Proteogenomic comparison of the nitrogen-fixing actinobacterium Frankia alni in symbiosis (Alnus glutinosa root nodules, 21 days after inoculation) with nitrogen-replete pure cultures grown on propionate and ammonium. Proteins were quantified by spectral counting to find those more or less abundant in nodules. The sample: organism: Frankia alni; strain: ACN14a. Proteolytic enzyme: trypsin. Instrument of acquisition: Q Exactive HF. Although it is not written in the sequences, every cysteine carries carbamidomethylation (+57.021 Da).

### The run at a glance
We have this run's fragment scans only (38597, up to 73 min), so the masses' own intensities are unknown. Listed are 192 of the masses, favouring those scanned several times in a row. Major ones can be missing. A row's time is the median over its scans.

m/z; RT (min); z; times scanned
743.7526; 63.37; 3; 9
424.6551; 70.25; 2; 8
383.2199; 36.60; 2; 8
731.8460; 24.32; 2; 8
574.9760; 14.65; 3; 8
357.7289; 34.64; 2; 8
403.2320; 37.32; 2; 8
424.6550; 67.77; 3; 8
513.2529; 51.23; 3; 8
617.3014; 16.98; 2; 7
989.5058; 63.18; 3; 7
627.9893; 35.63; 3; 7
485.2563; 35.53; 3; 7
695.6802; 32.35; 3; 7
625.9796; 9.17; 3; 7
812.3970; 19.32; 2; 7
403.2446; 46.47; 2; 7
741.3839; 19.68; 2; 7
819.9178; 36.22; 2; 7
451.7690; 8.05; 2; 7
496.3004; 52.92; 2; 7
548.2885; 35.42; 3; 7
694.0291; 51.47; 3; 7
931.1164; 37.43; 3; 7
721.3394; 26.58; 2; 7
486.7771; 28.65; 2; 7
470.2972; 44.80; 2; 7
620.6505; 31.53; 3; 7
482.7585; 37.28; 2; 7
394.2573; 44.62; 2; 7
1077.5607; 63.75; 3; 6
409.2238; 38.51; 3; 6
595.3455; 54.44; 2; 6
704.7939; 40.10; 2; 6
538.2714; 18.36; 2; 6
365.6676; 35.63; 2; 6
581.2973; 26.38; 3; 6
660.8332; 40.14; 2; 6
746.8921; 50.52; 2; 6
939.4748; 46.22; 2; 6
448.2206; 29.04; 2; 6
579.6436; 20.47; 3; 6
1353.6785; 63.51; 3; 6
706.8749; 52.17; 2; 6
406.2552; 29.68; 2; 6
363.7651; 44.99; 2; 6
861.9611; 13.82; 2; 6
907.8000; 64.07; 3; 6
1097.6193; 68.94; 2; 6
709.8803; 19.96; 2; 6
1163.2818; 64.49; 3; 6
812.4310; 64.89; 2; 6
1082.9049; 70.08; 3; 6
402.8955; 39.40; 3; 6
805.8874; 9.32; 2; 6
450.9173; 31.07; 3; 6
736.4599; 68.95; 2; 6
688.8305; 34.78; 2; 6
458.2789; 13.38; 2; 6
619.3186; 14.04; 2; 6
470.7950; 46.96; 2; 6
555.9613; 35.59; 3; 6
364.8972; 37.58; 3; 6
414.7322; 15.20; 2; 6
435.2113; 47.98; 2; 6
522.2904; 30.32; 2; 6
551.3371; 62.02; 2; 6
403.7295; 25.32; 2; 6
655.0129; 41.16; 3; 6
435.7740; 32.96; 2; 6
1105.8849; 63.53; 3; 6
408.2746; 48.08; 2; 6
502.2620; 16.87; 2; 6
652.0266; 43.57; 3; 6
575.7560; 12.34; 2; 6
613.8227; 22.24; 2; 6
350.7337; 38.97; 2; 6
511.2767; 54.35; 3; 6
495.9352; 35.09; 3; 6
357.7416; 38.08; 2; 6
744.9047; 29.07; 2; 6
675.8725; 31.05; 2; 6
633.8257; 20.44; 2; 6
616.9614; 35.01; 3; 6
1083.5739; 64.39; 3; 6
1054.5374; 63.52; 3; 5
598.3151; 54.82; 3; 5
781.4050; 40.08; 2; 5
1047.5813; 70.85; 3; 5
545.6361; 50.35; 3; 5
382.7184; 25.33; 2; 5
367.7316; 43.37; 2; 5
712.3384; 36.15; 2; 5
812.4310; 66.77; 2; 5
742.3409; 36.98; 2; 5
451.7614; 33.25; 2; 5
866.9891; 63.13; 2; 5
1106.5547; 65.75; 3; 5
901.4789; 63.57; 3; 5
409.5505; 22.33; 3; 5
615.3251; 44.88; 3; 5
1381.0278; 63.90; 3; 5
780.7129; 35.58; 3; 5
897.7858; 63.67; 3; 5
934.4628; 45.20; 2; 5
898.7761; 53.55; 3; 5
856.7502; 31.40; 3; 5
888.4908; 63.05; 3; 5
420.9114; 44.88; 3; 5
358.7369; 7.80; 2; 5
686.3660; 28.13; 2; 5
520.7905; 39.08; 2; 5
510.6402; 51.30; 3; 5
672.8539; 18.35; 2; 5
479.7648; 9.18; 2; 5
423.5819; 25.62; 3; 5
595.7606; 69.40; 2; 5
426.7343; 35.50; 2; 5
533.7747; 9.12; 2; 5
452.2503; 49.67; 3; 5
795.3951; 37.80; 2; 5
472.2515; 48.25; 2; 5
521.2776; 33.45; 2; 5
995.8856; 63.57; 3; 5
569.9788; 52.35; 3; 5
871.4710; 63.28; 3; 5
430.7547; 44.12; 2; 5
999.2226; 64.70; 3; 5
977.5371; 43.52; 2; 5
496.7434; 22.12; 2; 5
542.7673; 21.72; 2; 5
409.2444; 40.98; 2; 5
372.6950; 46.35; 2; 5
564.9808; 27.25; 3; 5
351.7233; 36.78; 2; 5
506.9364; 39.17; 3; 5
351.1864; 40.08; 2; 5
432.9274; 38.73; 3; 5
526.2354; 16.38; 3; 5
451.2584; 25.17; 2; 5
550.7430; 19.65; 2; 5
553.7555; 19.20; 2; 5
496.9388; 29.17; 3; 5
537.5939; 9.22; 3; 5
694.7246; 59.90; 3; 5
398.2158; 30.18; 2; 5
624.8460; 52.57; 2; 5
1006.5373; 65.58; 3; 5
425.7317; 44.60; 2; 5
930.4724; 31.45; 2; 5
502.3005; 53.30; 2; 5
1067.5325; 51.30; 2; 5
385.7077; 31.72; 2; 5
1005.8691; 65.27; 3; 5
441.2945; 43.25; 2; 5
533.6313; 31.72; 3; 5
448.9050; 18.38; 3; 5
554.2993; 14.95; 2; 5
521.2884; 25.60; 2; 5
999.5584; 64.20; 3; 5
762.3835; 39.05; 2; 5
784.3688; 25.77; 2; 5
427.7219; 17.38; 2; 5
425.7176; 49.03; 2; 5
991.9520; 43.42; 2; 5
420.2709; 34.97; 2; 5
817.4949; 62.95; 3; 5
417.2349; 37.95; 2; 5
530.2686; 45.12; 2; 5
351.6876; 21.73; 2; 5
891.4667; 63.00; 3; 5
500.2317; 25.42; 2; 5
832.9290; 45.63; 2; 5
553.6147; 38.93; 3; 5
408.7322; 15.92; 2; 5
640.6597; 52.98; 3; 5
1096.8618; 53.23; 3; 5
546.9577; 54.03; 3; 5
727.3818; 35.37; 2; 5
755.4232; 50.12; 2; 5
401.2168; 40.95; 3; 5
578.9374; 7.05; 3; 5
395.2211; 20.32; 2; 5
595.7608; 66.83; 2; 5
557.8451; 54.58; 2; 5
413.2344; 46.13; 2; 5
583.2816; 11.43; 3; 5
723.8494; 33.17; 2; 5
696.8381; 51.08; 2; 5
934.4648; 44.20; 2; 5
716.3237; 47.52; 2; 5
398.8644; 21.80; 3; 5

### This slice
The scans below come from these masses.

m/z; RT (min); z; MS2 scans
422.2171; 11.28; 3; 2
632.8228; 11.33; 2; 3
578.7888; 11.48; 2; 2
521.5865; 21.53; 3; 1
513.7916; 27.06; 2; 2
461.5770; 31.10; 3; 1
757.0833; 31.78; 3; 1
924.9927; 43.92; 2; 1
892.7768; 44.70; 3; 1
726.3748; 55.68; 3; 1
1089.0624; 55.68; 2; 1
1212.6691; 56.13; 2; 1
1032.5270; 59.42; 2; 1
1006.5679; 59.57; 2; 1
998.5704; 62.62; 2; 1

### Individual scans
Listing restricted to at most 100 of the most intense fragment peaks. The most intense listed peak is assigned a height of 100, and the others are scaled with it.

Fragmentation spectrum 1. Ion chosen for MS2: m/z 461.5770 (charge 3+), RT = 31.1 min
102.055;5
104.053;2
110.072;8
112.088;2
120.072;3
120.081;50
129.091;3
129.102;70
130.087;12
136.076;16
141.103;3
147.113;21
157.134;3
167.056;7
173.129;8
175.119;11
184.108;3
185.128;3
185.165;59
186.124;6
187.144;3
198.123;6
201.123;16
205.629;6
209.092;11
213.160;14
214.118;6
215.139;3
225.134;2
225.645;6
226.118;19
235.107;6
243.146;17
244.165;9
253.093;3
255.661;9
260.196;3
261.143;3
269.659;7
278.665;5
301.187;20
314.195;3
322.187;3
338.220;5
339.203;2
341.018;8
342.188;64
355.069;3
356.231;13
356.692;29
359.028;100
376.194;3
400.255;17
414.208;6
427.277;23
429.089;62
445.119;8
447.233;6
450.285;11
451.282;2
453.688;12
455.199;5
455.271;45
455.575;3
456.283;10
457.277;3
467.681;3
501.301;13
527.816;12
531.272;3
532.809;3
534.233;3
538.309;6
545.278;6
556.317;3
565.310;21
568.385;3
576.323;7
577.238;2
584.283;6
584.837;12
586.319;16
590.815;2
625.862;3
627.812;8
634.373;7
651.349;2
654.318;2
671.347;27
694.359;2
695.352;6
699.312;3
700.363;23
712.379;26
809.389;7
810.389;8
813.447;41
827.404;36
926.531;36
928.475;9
Annotation: 147.113 = y1+, 450.285 = y3+, 225.645 = y3++, 565.310 = y4+, 712.379 = y5+, 356.692 = y5++, 827.404 = y6+, 414.208 = y6++, 556.317 = b5+, 278.665 = b5++, 671.347 = b6+, 545.278 = b9++, 129.102 = y1-H2O+, 130.087 = y1-NH3+, 694.359 = y5-H2O+, 695.352 = y5-NH3+, 809.389 = y6-H2O+, 810.389 = y6-NH3+, 225.134 = b2-NH3+, 538.309 = b5-H2O+, 269.659 = b5-H2O++, 654.318 = b6-NH3+, 455.575 = p-H2O+++, 534.233 = int. DFDR, 112.088 = immonium R-NH3, 120.081 = immonium F
Likeliest peptide: R(me)ASLNDFDRFK [0.85]

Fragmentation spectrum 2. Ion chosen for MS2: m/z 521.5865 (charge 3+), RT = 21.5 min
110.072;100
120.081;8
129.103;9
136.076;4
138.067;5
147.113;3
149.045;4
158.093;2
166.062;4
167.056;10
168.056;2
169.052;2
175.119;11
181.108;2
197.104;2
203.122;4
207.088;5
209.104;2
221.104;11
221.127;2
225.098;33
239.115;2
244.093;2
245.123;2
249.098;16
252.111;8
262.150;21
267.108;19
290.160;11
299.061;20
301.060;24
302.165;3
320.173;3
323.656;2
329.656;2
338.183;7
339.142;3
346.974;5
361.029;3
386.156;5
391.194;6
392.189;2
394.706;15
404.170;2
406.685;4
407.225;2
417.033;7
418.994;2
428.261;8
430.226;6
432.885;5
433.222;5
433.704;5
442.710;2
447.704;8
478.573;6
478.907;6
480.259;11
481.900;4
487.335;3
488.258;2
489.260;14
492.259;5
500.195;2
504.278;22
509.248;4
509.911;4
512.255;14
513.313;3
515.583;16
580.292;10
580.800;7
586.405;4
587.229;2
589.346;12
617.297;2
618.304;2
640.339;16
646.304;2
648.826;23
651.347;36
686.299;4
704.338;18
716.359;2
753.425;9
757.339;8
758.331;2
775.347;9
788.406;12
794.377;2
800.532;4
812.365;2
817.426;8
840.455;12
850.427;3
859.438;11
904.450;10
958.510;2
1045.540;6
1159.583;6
Annotation: 175.119 = y1+, 262.150 = y2+, 391.194 = y3+, 504.278 = y4+, 651.347 = y5+, 788.406 = y6+, 394.706 = y6++, 859.438 = y7+, 430.226 = y7++, 958.510 = y8+, 1045.540 = y9+, 1159.583 = y10+, 580.292 = y10++, 648.826 = y11++, 432.885 = y11+++, 478.573 = y12+++, 267.108 = b2+, 404.170 = b3+, 775.347 = b7+, 158.093 = y1-NH3+, 245.123 = y2-NH3+, 249.098 = b2-H2O+, 386.156 = b3-H2O+, 500.195 = b4-H2O+, 587.229 = b5-H2O+, 686.299 = b6-H2O+, 757.339 = b7-H2O+, 447.704 = b8-H2O++, 239.115 = a2+, 515.583 = p-H2O+++, 181.108 = int. AH-CO, 209.104 = int. AH, 252.111 = int. HN, 339.142 = int. HNS, 110.072 = immonium H, 120.081 = immonium F, 433.222 = y11+++ M+1, 478.907 = y12+++ M+1
Likeliest peptide: EHHNSVAHFLESR [0.99]
Further peaks fit a co-eluting peptide: HSLPDGLM(ox)R, charge 2, m/z 521.26; its peaks: 225.098 = b2+, 338.183 = b3+, 492.259 = y4+, 704.338 = y6+, 817.426 = y7+, 904.450 = y8+

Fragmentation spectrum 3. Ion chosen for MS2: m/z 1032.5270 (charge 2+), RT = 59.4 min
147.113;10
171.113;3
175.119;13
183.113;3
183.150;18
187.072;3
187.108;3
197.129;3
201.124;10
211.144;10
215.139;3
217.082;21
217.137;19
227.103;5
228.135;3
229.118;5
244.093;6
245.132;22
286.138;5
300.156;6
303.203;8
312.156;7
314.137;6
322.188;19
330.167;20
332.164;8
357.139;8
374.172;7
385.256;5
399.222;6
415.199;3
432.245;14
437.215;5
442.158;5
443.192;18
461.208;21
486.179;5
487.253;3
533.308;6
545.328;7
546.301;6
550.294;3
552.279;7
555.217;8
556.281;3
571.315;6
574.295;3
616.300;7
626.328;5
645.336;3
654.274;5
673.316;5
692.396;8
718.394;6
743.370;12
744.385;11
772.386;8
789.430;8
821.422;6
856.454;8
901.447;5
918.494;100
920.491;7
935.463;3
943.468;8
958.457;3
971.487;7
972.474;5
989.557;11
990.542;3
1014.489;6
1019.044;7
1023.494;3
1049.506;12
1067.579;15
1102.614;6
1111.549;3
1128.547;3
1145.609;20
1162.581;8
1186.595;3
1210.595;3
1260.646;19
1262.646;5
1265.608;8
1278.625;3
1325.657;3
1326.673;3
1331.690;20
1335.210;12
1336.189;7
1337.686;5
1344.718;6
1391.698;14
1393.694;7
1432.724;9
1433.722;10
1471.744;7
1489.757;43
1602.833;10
Annotation: 147.113 = y1+, 303.203 = y3+, 432.245 = y4+, 545.328 = y5+, 692.396 = y6+, 1260.646 = y11+, 1331.690 = y12+, 1432.724 = y13+, 1489.757 = y14+, 1602.833 = y15+, 332.164 = b3+, 461.208 = b4+, 574.295 = b5+, 1471.744 = y14-H2O+, 197.129 = b2-CH4SO+, 443.192 = b4-H2O+, 556.281 = b5-H2O+, 1023.494 = p-NH3++, 286.138 = int. EGV, 300.156 = int. EIG, 399.222 = int. IEGV, 1433.722 = y13+ M+1
Likeliest peptide: M(ox)LAEIGTAENIPDFIEGVK picked at isotope +1 [0.99]

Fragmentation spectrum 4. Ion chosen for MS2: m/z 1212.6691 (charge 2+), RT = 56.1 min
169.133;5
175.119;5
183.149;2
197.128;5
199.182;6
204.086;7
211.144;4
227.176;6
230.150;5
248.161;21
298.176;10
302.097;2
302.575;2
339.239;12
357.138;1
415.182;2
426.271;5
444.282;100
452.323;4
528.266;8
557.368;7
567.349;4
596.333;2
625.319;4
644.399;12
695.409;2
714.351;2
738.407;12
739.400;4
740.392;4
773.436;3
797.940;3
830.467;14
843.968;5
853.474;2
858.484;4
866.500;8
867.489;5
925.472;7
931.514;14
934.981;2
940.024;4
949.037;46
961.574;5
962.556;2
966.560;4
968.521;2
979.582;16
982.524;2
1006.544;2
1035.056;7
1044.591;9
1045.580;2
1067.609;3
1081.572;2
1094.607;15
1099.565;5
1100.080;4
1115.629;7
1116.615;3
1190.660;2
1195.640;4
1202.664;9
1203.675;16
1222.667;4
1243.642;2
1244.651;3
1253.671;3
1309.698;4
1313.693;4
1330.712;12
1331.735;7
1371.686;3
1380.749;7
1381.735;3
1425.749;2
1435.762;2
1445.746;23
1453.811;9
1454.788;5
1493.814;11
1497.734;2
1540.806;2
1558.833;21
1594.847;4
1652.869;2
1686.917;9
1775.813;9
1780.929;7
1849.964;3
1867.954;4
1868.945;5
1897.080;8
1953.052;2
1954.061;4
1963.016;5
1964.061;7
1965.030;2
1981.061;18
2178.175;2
Annotation: 248.161 = y2+, 444.282 = y4+, 557.368 = y5+, 644.399 = y6+, 773.436 = y7+, 830.467 = y8+, 931.514 = y9+, 1044.591 = y10+, 1115.629 = y11+, 1202.664 = y12+, 1330.712 = y13+, 1445.746 = y14+, 1558.833 = y15+, 1686.917 = y16+, 843.968 = y16++, 1897.080 = y18+, 949.037 = y18++, 1006.544 = y19++, 1035.056 = y20++, 227.176 = b2+, 528.266 = b5+, 625.319 = b6+, 738.407 = b7+, 866.500 = b8+, 979.582 = b9+, 1094.607 = b10+, 1222.667 = b11+, 1309.698 = b12+, 1380.749 = b13+, 1493.814 = b14+, 797.940 = b15++, 1780.929 = b17+, 1867.954 = b18+, 1981.061 = b19+, 230.150 = y2-H2O+, 426.271 = y4-H2O+, 1313.693 = y13-NH3+, 1540.806 = y15-H2O+, 940.024 = y18-H2O++, 961.574 = b9-H2O+, 962.556 = b9-NH3+, 1849.964 = b18-H2O+, 925.472 = b18-H2O++, 1963.016 = b19-H2O+, 982.524 = b19-NH3++, 199.182 = a2+, 1953.052 = a19+, 1203.675 = p-H2O++, 169.133 = int. PV-CO, 183.149 = int. PL-CO, 197.128 = int. PV, 211.144 = int. PL, 298.176 = int. SLP, 302.097 = int. EGD, 339.239 = int. PLK, 415.182 = int. LEGD, 452.323 = int. PLKI, 567.349 = int. PLKID, 695.409 = int. PLKIDQ, 1868.945 = b18+ M+1, 1954.061 = a19+ M+1
Likeliest peptide: LLEGDPLKIDQSALTGESLPVTK [0.99]

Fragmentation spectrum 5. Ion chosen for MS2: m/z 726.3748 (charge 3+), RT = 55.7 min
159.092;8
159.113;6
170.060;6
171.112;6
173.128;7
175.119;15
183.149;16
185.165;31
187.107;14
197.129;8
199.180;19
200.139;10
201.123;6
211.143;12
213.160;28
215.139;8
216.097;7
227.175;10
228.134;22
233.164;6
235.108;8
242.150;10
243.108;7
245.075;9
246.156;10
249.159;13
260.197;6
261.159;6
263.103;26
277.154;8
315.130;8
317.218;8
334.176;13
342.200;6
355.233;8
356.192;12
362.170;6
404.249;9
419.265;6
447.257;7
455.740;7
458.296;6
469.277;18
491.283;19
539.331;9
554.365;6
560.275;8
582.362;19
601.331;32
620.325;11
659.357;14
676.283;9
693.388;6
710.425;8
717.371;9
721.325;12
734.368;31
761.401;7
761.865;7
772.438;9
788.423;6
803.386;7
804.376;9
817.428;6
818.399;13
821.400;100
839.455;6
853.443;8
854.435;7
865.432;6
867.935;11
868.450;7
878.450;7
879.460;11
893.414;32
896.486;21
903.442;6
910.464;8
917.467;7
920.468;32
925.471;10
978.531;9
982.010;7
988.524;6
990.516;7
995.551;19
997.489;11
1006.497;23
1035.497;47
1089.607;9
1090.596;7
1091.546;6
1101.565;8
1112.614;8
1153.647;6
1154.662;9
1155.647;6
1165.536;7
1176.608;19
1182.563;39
Annotation: nothing assigned
Likeliest peptide: no peptide assigned

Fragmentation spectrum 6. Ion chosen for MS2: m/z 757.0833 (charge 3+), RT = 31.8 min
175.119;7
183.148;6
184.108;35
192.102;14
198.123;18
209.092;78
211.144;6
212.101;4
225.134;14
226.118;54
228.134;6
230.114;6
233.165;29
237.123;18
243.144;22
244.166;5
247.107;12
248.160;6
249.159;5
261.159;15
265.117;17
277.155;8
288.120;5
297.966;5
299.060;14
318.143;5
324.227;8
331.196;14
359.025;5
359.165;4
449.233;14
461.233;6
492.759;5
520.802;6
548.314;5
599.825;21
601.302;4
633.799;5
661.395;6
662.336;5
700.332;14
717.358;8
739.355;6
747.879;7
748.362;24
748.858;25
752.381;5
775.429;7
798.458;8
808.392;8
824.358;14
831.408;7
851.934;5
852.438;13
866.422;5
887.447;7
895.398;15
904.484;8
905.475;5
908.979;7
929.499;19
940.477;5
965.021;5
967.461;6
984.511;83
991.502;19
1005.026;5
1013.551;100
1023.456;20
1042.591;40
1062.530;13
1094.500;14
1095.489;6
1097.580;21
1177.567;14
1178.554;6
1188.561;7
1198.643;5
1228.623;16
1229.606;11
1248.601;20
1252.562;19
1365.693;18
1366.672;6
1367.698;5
Annotation: 461.233 = y4+, 717.358 = y6+, 887.447 = y8+, 984.511 = y9+, 492.759 = y9++, 1097.580 = y10+, 1228.623 = y11+, 1365.693 = y12+, 851.934 = y15++, 965.021 = y17++, 1013.551 = y18++, 243.144 = b2+, 520.802 = b9++, 700.332 = y6-NH3+, 1005.026 = y18-NH3++, 225.134 = b2-H2O+, 226.118 = b2-NH3+, 324.227 = int. PII, 852.438 = y15++ M+1
Likeliest peptide: NKPIILSHHMLPGLQQGQEK picked at isotope +1 [0.99]

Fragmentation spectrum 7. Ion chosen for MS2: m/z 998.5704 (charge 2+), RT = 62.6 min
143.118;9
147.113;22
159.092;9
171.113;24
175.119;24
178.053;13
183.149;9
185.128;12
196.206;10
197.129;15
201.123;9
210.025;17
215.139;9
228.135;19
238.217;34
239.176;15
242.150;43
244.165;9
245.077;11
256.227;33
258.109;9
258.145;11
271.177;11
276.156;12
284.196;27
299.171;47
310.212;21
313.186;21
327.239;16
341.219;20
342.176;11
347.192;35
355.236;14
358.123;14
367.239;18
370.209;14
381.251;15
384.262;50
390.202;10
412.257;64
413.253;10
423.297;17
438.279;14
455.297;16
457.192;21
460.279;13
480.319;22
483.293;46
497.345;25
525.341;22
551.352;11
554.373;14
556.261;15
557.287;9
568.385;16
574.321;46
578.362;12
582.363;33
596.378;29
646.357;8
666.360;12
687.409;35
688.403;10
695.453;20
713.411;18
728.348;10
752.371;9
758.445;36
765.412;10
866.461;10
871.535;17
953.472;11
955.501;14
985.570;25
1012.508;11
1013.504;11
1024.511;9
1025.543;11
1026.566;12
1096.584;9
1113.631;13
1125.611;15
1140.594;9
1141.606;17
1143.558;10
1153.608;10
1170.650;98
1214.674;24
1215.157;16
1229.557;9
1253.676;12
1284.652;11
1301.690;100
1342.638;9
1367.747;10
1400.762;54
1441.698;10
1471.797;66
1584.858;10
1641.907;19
Annotation: 147.113 = y1+, 276.156 = y2+, 347.192 = y3+, 460.279 = y4+, 574.321 = y5+, 687.409 = y6+, 758.445 = y7+, 871.535 = y8+, 985.570 = y9+, 1113.631 = y10+, 1170.650 = y11+, 1301.690 = y12+, 1400.762 = y13+, 1471.797 = y14+, 1641.907 = y16+, 171.113 = b2+, 284.196 = b3+, 355.236 = b4+, 412.257 = b5+, 525.341 = b6+, 596.378 = b7+, 695.453 = b8+, 1125.611 = b12+, 258.145 = y2-H2O+, 1284.652 = y12-NH3+, 578.362 = b7-H2O+, 143.118 = a2+, 327.239 = a4+, 384.262 = a5+, 497.345 = a6+, 568.385 = a7+, 185.128 = int. LA, 228.135 = int. NL, 242.150 = int. GLA, 299.171 = int. NLA, 313.186 = int. AGLA, 341.219 = int. LNI
Likeliest peptide: IGLAGLAVMGQNLALNIAEK [0.99]

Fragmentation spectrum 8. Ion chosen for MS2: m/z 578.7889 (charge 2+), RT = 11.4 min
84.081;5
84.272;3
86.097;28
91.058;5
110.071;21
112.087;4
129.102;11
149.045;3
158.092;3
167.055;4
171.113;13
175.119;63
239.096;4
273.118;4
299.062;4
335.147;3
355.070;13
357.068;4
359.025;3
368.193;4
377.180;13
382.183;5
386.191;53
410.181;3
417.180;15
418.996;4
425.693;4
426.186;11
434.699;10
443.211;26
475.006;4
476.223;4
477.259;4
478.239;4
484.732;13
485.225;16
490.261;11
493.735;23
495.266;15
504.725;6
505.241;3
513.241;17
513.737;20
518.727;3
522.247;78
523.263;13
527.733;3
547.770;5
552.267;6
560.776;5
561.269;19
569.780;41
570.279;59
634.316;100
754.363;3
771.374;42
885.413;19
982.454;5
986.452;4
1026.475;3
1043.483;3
Annotation: 175.119 = y1+, 377.180 = y3+, 490.261 = y4+, 634.316 = y6+, 771.374 = y7+, 386.191 = y7++, 885.413 = y8+, 443.211 = y8++, 493.735 = y9++, 1043.483 = y10+, 522.247 = y10++, 171.113 = b2+, 523.263 = b5+, 982.454 = b10+, 158.092 = y1-NH3+, 273.118 = y2-NH3+, 434.699 = y8-NH3++, 484.732 = y9-H2O++, 485.225 = y9-NH3++, 513.241 = y10-H2O++, 513.737 = y10-NH3++, 368.193 = b4-H2O+, 495.266 = a5+, 569.780 = p-H2O++, 570.279 = p-NH3++, 410.181 = int. GTNH, 86.097 = immonium L/I, 110.071 = immonium H, 112.087 = immonium R-NH3
Likeliest peptide: IGTNHGSLSDR [0.99]

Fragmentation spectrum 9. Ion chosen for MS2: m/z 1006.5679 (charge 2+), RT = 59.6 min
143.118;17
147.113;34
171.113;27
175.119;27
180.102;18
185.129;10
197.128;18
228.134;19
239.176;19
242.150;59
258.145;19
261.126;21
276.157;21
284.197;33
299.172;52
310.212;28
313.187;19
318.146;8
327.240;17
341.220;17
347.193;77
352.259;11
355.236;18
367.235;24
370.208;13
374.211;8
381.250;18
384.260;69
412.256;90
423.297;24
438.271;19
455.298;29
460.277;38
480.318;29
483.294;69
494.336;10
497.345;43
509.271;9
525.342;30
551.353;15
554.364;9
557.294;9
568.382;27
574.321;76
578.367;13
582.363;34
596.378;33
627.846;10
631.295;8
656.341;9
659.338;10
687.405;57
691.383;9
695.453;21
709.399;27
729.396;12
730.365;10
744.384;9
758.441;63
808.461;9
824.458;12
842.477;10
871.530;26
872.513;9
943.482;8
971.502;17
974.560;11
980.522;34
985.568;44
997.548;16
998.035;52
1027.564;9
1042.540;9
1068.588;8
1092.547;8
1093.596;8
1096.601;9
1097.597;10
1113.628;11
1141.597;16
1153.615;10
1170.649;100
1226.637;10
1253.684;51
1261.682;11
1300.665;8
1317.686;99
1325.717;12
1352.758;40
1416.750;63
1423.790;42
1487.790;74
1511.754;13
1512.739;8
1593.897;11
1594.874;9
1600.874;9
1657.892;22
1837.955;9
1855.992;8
Relative to scan 7, the neutral mass is about 16.00 Da heavier. Recurring here: that scan's y4+, y5+, y6+, y7+, y8+, y9+, y10+ and y11+. Shifted by that mass: that scan's b12+ to 1141.597, y12+ to 1317.686, y13+ to 1416.750, y14+ to 1487.790, y16+ to 1657.892.
Annotation: 147.113 = y1+, 276.157 = y2+, 347.193 = y3+, 460.277 = y4+, 574.321 = y5+, 687.405 = y6+, 758.441 = y7+, 871.530 = y8+, 985.568 = y9+, 1113.628 = y10+, 1170.649 = y11+, 1317.686 = y12+, 659.338 = y12++, 1416.750 = y13+, 1487.790 = y14+, 1600.874 = y15+, 1657.892 = y16+, 171.113 = b2+, 284.197 = b3+, 355.236 = b4+, 412.256 = b5+, 525.342 = b6+, 596.378 = b7+, 695.453 = b8+, 842.477 = b9+, 1027.564 = b11+, 1141.597 = b12+, 1325.717 = b14+, 258.145 = y2-H2O+, 557.294 = y5-NH3+, 1096.601 = y10-NH3+, 1153.615 = y11-NH3+, 1253.684 = y12-CH4SO+, 1300.665 = y12-NH3+, 1352.758 = y13-CH4SO+, 1423.790 = y14-CH4SO+, 1593.897 = y16-CH4SO+, 578.367 = b7-H2O+, 143.118 = a2+, 327.240 = a4+, 384.260 = a5+, 497.345 = a6+, 568.382 = a7+, 974.560 = p-CH4SO++, 997.548 = p-H2O++, 185.129 = int. LA, 228.134 = int. NL, 242.150 = int. GLA, 299.172 = int. NLA, 313.187 = int. AGLA, 318.146 = int. AVM(ox), 341.220 = int. LNI, 1097.597 = y10-NH3+ M+1
Likeliest peptide: IGLAGLAVM(ox)GQNLALNIAEK [0.99]

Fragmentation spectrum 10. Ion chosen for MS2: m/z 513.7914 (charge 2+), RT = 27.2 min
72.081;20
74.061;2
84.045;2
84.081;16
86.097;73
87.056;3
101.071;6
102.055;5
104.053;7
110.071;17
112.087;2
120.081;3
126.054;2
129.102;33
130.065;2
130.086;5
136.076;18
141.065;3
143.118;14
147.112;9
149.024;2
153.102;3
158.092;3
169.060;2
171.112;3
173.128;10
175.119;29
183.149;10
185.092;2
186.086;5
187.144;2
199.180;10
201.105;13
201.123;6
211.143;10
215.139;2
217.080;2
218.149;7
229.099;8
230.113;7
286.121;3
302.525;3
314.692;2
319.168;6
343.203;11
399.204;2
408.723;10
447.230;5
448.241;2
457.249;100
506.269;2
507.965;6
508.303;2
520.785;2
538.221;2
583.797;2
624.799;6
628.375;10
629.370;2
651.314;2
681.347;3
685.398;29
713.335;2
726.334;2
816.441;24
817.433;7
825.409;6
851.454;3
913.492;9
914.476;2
Annotation: nothing assigned
Likeliest peptide: no reliable match

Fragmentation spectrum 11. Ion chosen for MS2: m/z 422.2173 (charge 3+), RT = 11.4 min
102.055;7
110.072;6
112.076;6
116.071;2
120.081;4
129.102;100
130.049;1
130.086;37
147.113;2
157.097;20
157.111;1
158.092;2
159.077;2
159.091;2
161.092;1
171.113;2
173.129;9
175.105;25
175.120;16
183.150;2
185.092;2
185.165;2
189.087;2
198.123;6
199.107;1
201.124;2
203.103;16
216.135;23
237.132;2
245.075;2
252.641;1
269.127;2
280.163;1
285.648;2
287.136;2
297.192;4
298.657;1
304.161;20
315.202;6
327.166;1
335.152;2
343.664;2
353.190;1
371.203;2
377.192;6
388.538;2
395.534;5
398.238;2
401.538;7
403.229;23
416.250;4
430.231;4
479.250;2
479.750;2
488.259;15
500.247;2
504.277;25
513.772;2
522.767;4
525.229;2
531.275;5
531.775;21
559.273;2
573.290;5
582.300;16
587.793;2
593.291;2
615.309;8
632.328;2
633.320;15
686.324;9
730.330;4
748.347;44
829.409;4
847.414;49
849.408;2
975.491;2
Annotation: 175.120 = y1+, 304.161 = y2+, 403.229 = y3+, 504.277 = y4+, 252.641 = y4++, 633.320 = y5+, 748.347 = y6+, 847.414 = y7+, 488.259 = y8++, 531.775 = y9++, 582.300 = y10++, 388.538 = y10+++, 203.103 = b2+, 632.328 = b6+, 158.092 = y1-NH3+, 287.136 = y2-NH3+, 730.330 = y6-H2O+, 829.409 = y7-H2O+, 479.250 = y8-H2O++, 479.750 = y8-NH3++, 522.767 = y9-H2O++, 573.290 = y10-H2O++, 185.092 = b2-H2O+, 161.092 = int. TS-CO, 173.129 = int. TV-CO, 189.087 = int. TS, 198.123 = int. SK-H2O, 201.124 = int. TV, 216.135 = int. SK, 245.075 = int. DE, 297.192 = int. SKV-H2O, 315.202 = int. SKV, 416.250 = int. TSKV, 430.231 = int. SKVD, 102.055 = immonium E
Likeliest peptide: TTSKVDETVER [0.90]

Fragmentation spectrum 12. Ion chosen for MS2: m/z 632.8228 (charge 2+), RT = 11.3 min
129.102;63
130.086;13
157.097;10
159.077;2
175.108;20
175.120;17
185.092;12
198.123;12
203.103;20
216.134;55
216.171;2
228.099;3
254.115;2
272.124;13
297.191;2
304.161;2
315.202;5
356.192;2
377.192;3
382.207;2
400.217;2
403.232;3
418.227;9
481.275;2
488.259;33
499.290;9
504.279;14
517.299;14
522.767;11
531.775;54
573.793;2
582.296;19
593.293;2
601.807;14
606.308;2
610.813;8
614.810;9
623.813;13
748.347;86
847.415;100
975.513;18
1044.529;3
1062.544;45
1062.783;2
Same neutral mass as scan 11, in a different charge state and at about the same time. Shared peaks include that scan's y2+, y3+, y4+, y6+, y7+, y8++, y9++ and y10++.
Annotation: 175.120 = y1+, 304.161 = y2+, 403.232 = y3+, 504.279 = y4+, 748.347 = y6+, 847.415 = y7+, 975.513 = y8+, 488.259 = y8++, 1062.544 = y9+, 531.775 = y9++, 582.296 = y10++, 203.103 = b2+, 418.227 = b4+, 517.299 = b5+, 1044.529 = y9-H2O+, 522.767 = y9-H2O++, 573.793 = y10-NH3++, 185.092 = b2-H2O+, 272.124 = b3-H2O+, 400.217 = b4-H2O+, 499.290 = b5-H2O+, 175.108 = a2+, 623.813 = p-H2O++, 198.123 = int. SK-H2O, 216.134 = int. SK, 297.191 = int. SKV-H2O, 315.202 = int. SKV
Likeliest peptide: TTSKVDETVER [0.85]

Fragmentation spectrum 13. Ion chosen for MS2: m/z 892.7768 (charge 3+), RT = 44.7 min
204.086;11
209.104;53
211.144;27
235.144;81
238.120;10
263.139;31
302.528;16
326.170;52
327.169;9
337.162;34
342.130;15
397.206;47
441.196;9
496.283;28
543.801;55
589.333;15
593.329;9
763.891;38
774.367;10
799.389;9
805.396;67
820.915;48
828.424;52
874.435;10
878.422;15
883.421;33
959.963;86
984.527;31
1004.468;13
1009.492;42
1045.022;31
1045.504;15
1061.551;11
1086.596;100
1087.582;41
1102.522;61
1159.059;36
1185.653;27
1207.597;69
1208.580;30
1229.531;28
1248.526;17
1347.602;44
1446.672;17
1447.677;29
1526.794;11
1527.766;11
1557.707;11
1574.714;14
Annotation: nothing assigned
Likeliest peptide: no confident match

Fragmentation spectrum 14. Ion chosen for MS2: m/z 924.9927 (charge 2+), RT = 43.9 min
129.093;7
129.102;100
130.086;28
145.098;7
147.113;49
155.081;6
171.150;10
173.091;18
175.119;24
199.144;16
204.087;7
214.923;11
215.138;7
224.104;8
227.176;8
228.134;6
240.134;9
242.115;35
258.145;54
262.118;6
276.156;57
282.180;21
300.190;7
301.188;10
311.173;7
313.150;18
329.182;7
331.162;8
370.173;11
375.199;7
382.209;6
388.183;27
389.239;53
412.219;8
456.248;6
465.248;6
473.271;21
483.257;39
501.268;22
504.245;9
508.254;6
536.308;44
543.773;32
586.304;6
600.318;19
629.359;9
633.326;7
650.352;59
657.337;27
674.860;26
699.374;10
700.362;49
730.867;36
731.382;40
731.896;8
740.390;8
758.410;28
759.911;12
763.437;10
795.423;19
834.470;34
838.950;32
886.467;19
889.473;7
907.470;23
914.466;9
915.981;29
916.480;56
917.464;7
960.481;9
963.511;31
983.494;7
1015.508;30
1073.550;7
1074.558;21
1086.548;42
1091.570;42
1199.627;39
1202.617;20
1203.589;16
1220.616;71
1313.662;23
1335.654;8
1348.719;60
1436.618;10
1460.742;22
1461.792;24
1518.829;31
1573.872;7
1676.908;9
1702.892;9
Annotation: 147.113 = y1+, 276.156 = y2+, 389.239 = y3+, 536.308 = y4+, 650.352 = y5+, 763.437 = y6+, 834.470 = y7+, 963.511 = y8+, 1091.570 = y9+, 1220.616 = y10+, 1348.719 = y11+, 674.860 = y11++, 1461.792 = y12+, 1518.829 = y13+, 759.911 = y13++, 795.423 = y14++, 1676.908 = y15+, 838.950 = y15++, 889.473 = y16++, 173.091 = b2+, 331.162 = b4+, 388.183 = b5+, 501.268 = b6+, 629.359 = b7+, 758.410 = b8+, 886.467 = b9+, 1015.508 = b10+, 508.254 = b10++, 1086.548 = b11+, 543.773 = b11++, 1199.627 = b12+, 600.318 = b12++, 1313.662 = b13+, 657.337 = b13++, 1460.742 = b14+, 730.867 = b14++, 1702.892 = b16+, 129.102 = y1-H2O+, 130.086 = y1-NH3+, 258.145 = y2-H2O+, 633.326 = y5-NH3+, 1073.550 = y9-H2O+, 1074.558 = y9-NH3+, 1202.617 = y10-H2O+, 1203.589 = y10-NH3+, 155.081 = b2-H2O+, 242.115 = b3-H2O+, 313.150 = b4-H2O+, 370.173 = b5-H2O+, 483.257 = b6-H2O+, 740.390 = b8-H2O+, 145.098 = a2+, 473.271 = a6+, 915.981 = p-H2O++, 916.480 = p-NH3++, 228.134 = int. IN, 262.118 = int. NF, 329.182 = int. SAGL, 504.245 = int. NFLE
Likeliest peptide: ATSAGLKEQEAINFLEK [0.99]

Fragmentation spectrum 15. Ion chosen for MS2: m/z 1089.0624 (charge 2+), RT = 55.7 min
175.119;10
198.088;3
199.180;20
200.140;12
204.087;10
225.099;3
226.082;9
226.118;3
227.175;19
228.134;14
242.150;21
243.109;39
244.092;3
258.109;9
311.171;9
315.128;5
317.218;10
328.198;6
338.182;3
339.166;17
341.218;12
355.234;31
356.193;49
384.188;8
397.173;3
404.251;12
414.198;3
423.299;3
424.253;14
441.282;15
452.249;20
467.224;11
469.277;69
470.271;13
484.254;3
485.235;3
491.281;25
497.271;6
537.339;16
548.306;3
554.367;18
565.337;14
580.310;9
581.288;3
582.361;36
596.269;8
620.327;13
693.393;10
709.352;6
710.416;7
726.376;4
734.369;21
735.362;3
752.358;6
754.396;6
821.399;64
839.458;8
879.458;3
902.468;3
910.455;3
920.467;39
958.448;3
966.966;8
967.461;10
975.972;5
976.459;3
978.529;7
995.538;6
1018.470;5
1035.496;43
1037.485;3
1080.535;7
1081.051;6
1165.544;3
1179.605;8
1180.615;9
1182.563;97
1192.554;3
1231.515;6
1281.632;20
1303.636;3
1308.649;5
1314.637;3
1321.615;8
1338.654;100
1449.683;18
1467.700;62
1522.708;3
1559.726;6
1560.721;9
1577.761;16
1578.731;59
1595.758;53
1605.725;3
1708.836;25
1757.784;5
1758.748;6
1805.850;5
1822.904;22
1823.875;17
Annotation: nothing assigned
Likeliest peptide: no peptide assigned

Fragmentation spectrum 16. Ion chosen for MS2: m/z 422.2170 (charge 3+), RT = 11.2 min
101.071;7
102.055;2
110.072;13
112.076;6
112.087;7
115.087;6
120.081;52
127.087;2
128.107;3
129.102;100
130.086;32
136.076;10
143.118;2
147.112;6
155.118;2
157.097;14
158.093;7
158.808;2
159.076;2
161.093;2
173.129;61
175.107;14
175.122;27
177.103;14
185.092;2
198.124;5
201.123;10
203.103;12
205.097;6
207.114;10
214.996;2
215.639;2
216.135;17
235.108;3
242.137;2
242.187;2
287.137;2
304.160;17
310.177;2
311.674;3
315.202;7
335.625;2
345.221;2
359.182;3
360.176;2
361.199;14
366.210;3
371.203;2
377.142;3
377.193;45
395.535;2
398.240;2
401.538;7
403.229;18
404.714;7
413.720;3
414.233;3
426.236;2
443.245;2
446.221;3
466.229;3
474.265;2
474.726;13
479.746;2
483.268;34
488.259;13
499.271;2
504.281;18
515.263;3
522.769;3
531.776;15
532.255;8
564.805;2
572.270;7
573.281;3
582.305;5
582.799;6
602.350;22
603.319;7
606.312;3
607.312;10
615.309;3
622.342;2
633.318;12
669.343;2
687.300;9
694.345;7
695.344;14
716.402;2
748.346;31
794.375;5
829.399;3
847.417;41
Same precursor as scan 11 and at about the same time. The peaks in common include scan 11's y3+, y4+, y5+, y6+, y7+, y8++, y9++ and y10++.
Annotation: 175.122 = y1+, 304.160 = y2+, 403.229 = y3+, 504.281 = y4+, 633.318 = y5+, 748.346 = y6+, 847.417 = y7+, 488.259 = y8++, 531.776 = y9++, 582.305 = y10++, 203.103 = b2+, 158.093 = y1-NH3+, 287.137 = y2-NH3+, 829.399 = y7-H2O+, 479.746 = y8-NH3++, 522.769 = y9-H2O++, 185.092 = b2-H2O+, 615.309 = b6-NH3+, 175.107 = a2+, 315.202 = int. SKV, 102.055 = immonium E, 112.087 = immonium R-NH3
Likeliest peptide: TTSKVDETVER [0.90]

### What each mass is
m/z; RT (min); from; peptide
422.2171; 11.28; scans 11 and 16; TTSKVDETVER
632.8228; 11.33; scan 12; TTSKVDETVER
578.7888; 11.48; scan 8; IGTNHGSLSDR
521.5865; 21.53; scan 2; EHHNSVAHFLESR
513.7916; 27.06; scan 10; unknown
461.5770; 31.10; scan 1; R(me)ASLNDFDRFK
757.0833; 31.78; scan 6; NKPIILSHHMLPGLQQGQEK picked at isotope +1
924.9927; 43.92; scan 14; ATSAGLKEQEAINFLEK
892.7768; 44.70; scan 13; unknown
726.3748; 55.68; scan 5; unknown
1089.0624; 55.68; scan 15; unknown
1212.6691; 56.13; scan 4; LLEGDPLKIDQSALTGESLPVTK
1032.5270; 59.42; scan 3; M(ox)LAEIGTAENIPDFIEGVK picked at isotope +1
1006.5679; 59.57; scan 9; IGLAGLAVM(ox)GQNLALNIAEK
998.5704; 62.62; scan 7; IGLAGLAVMGQNLALNIAEK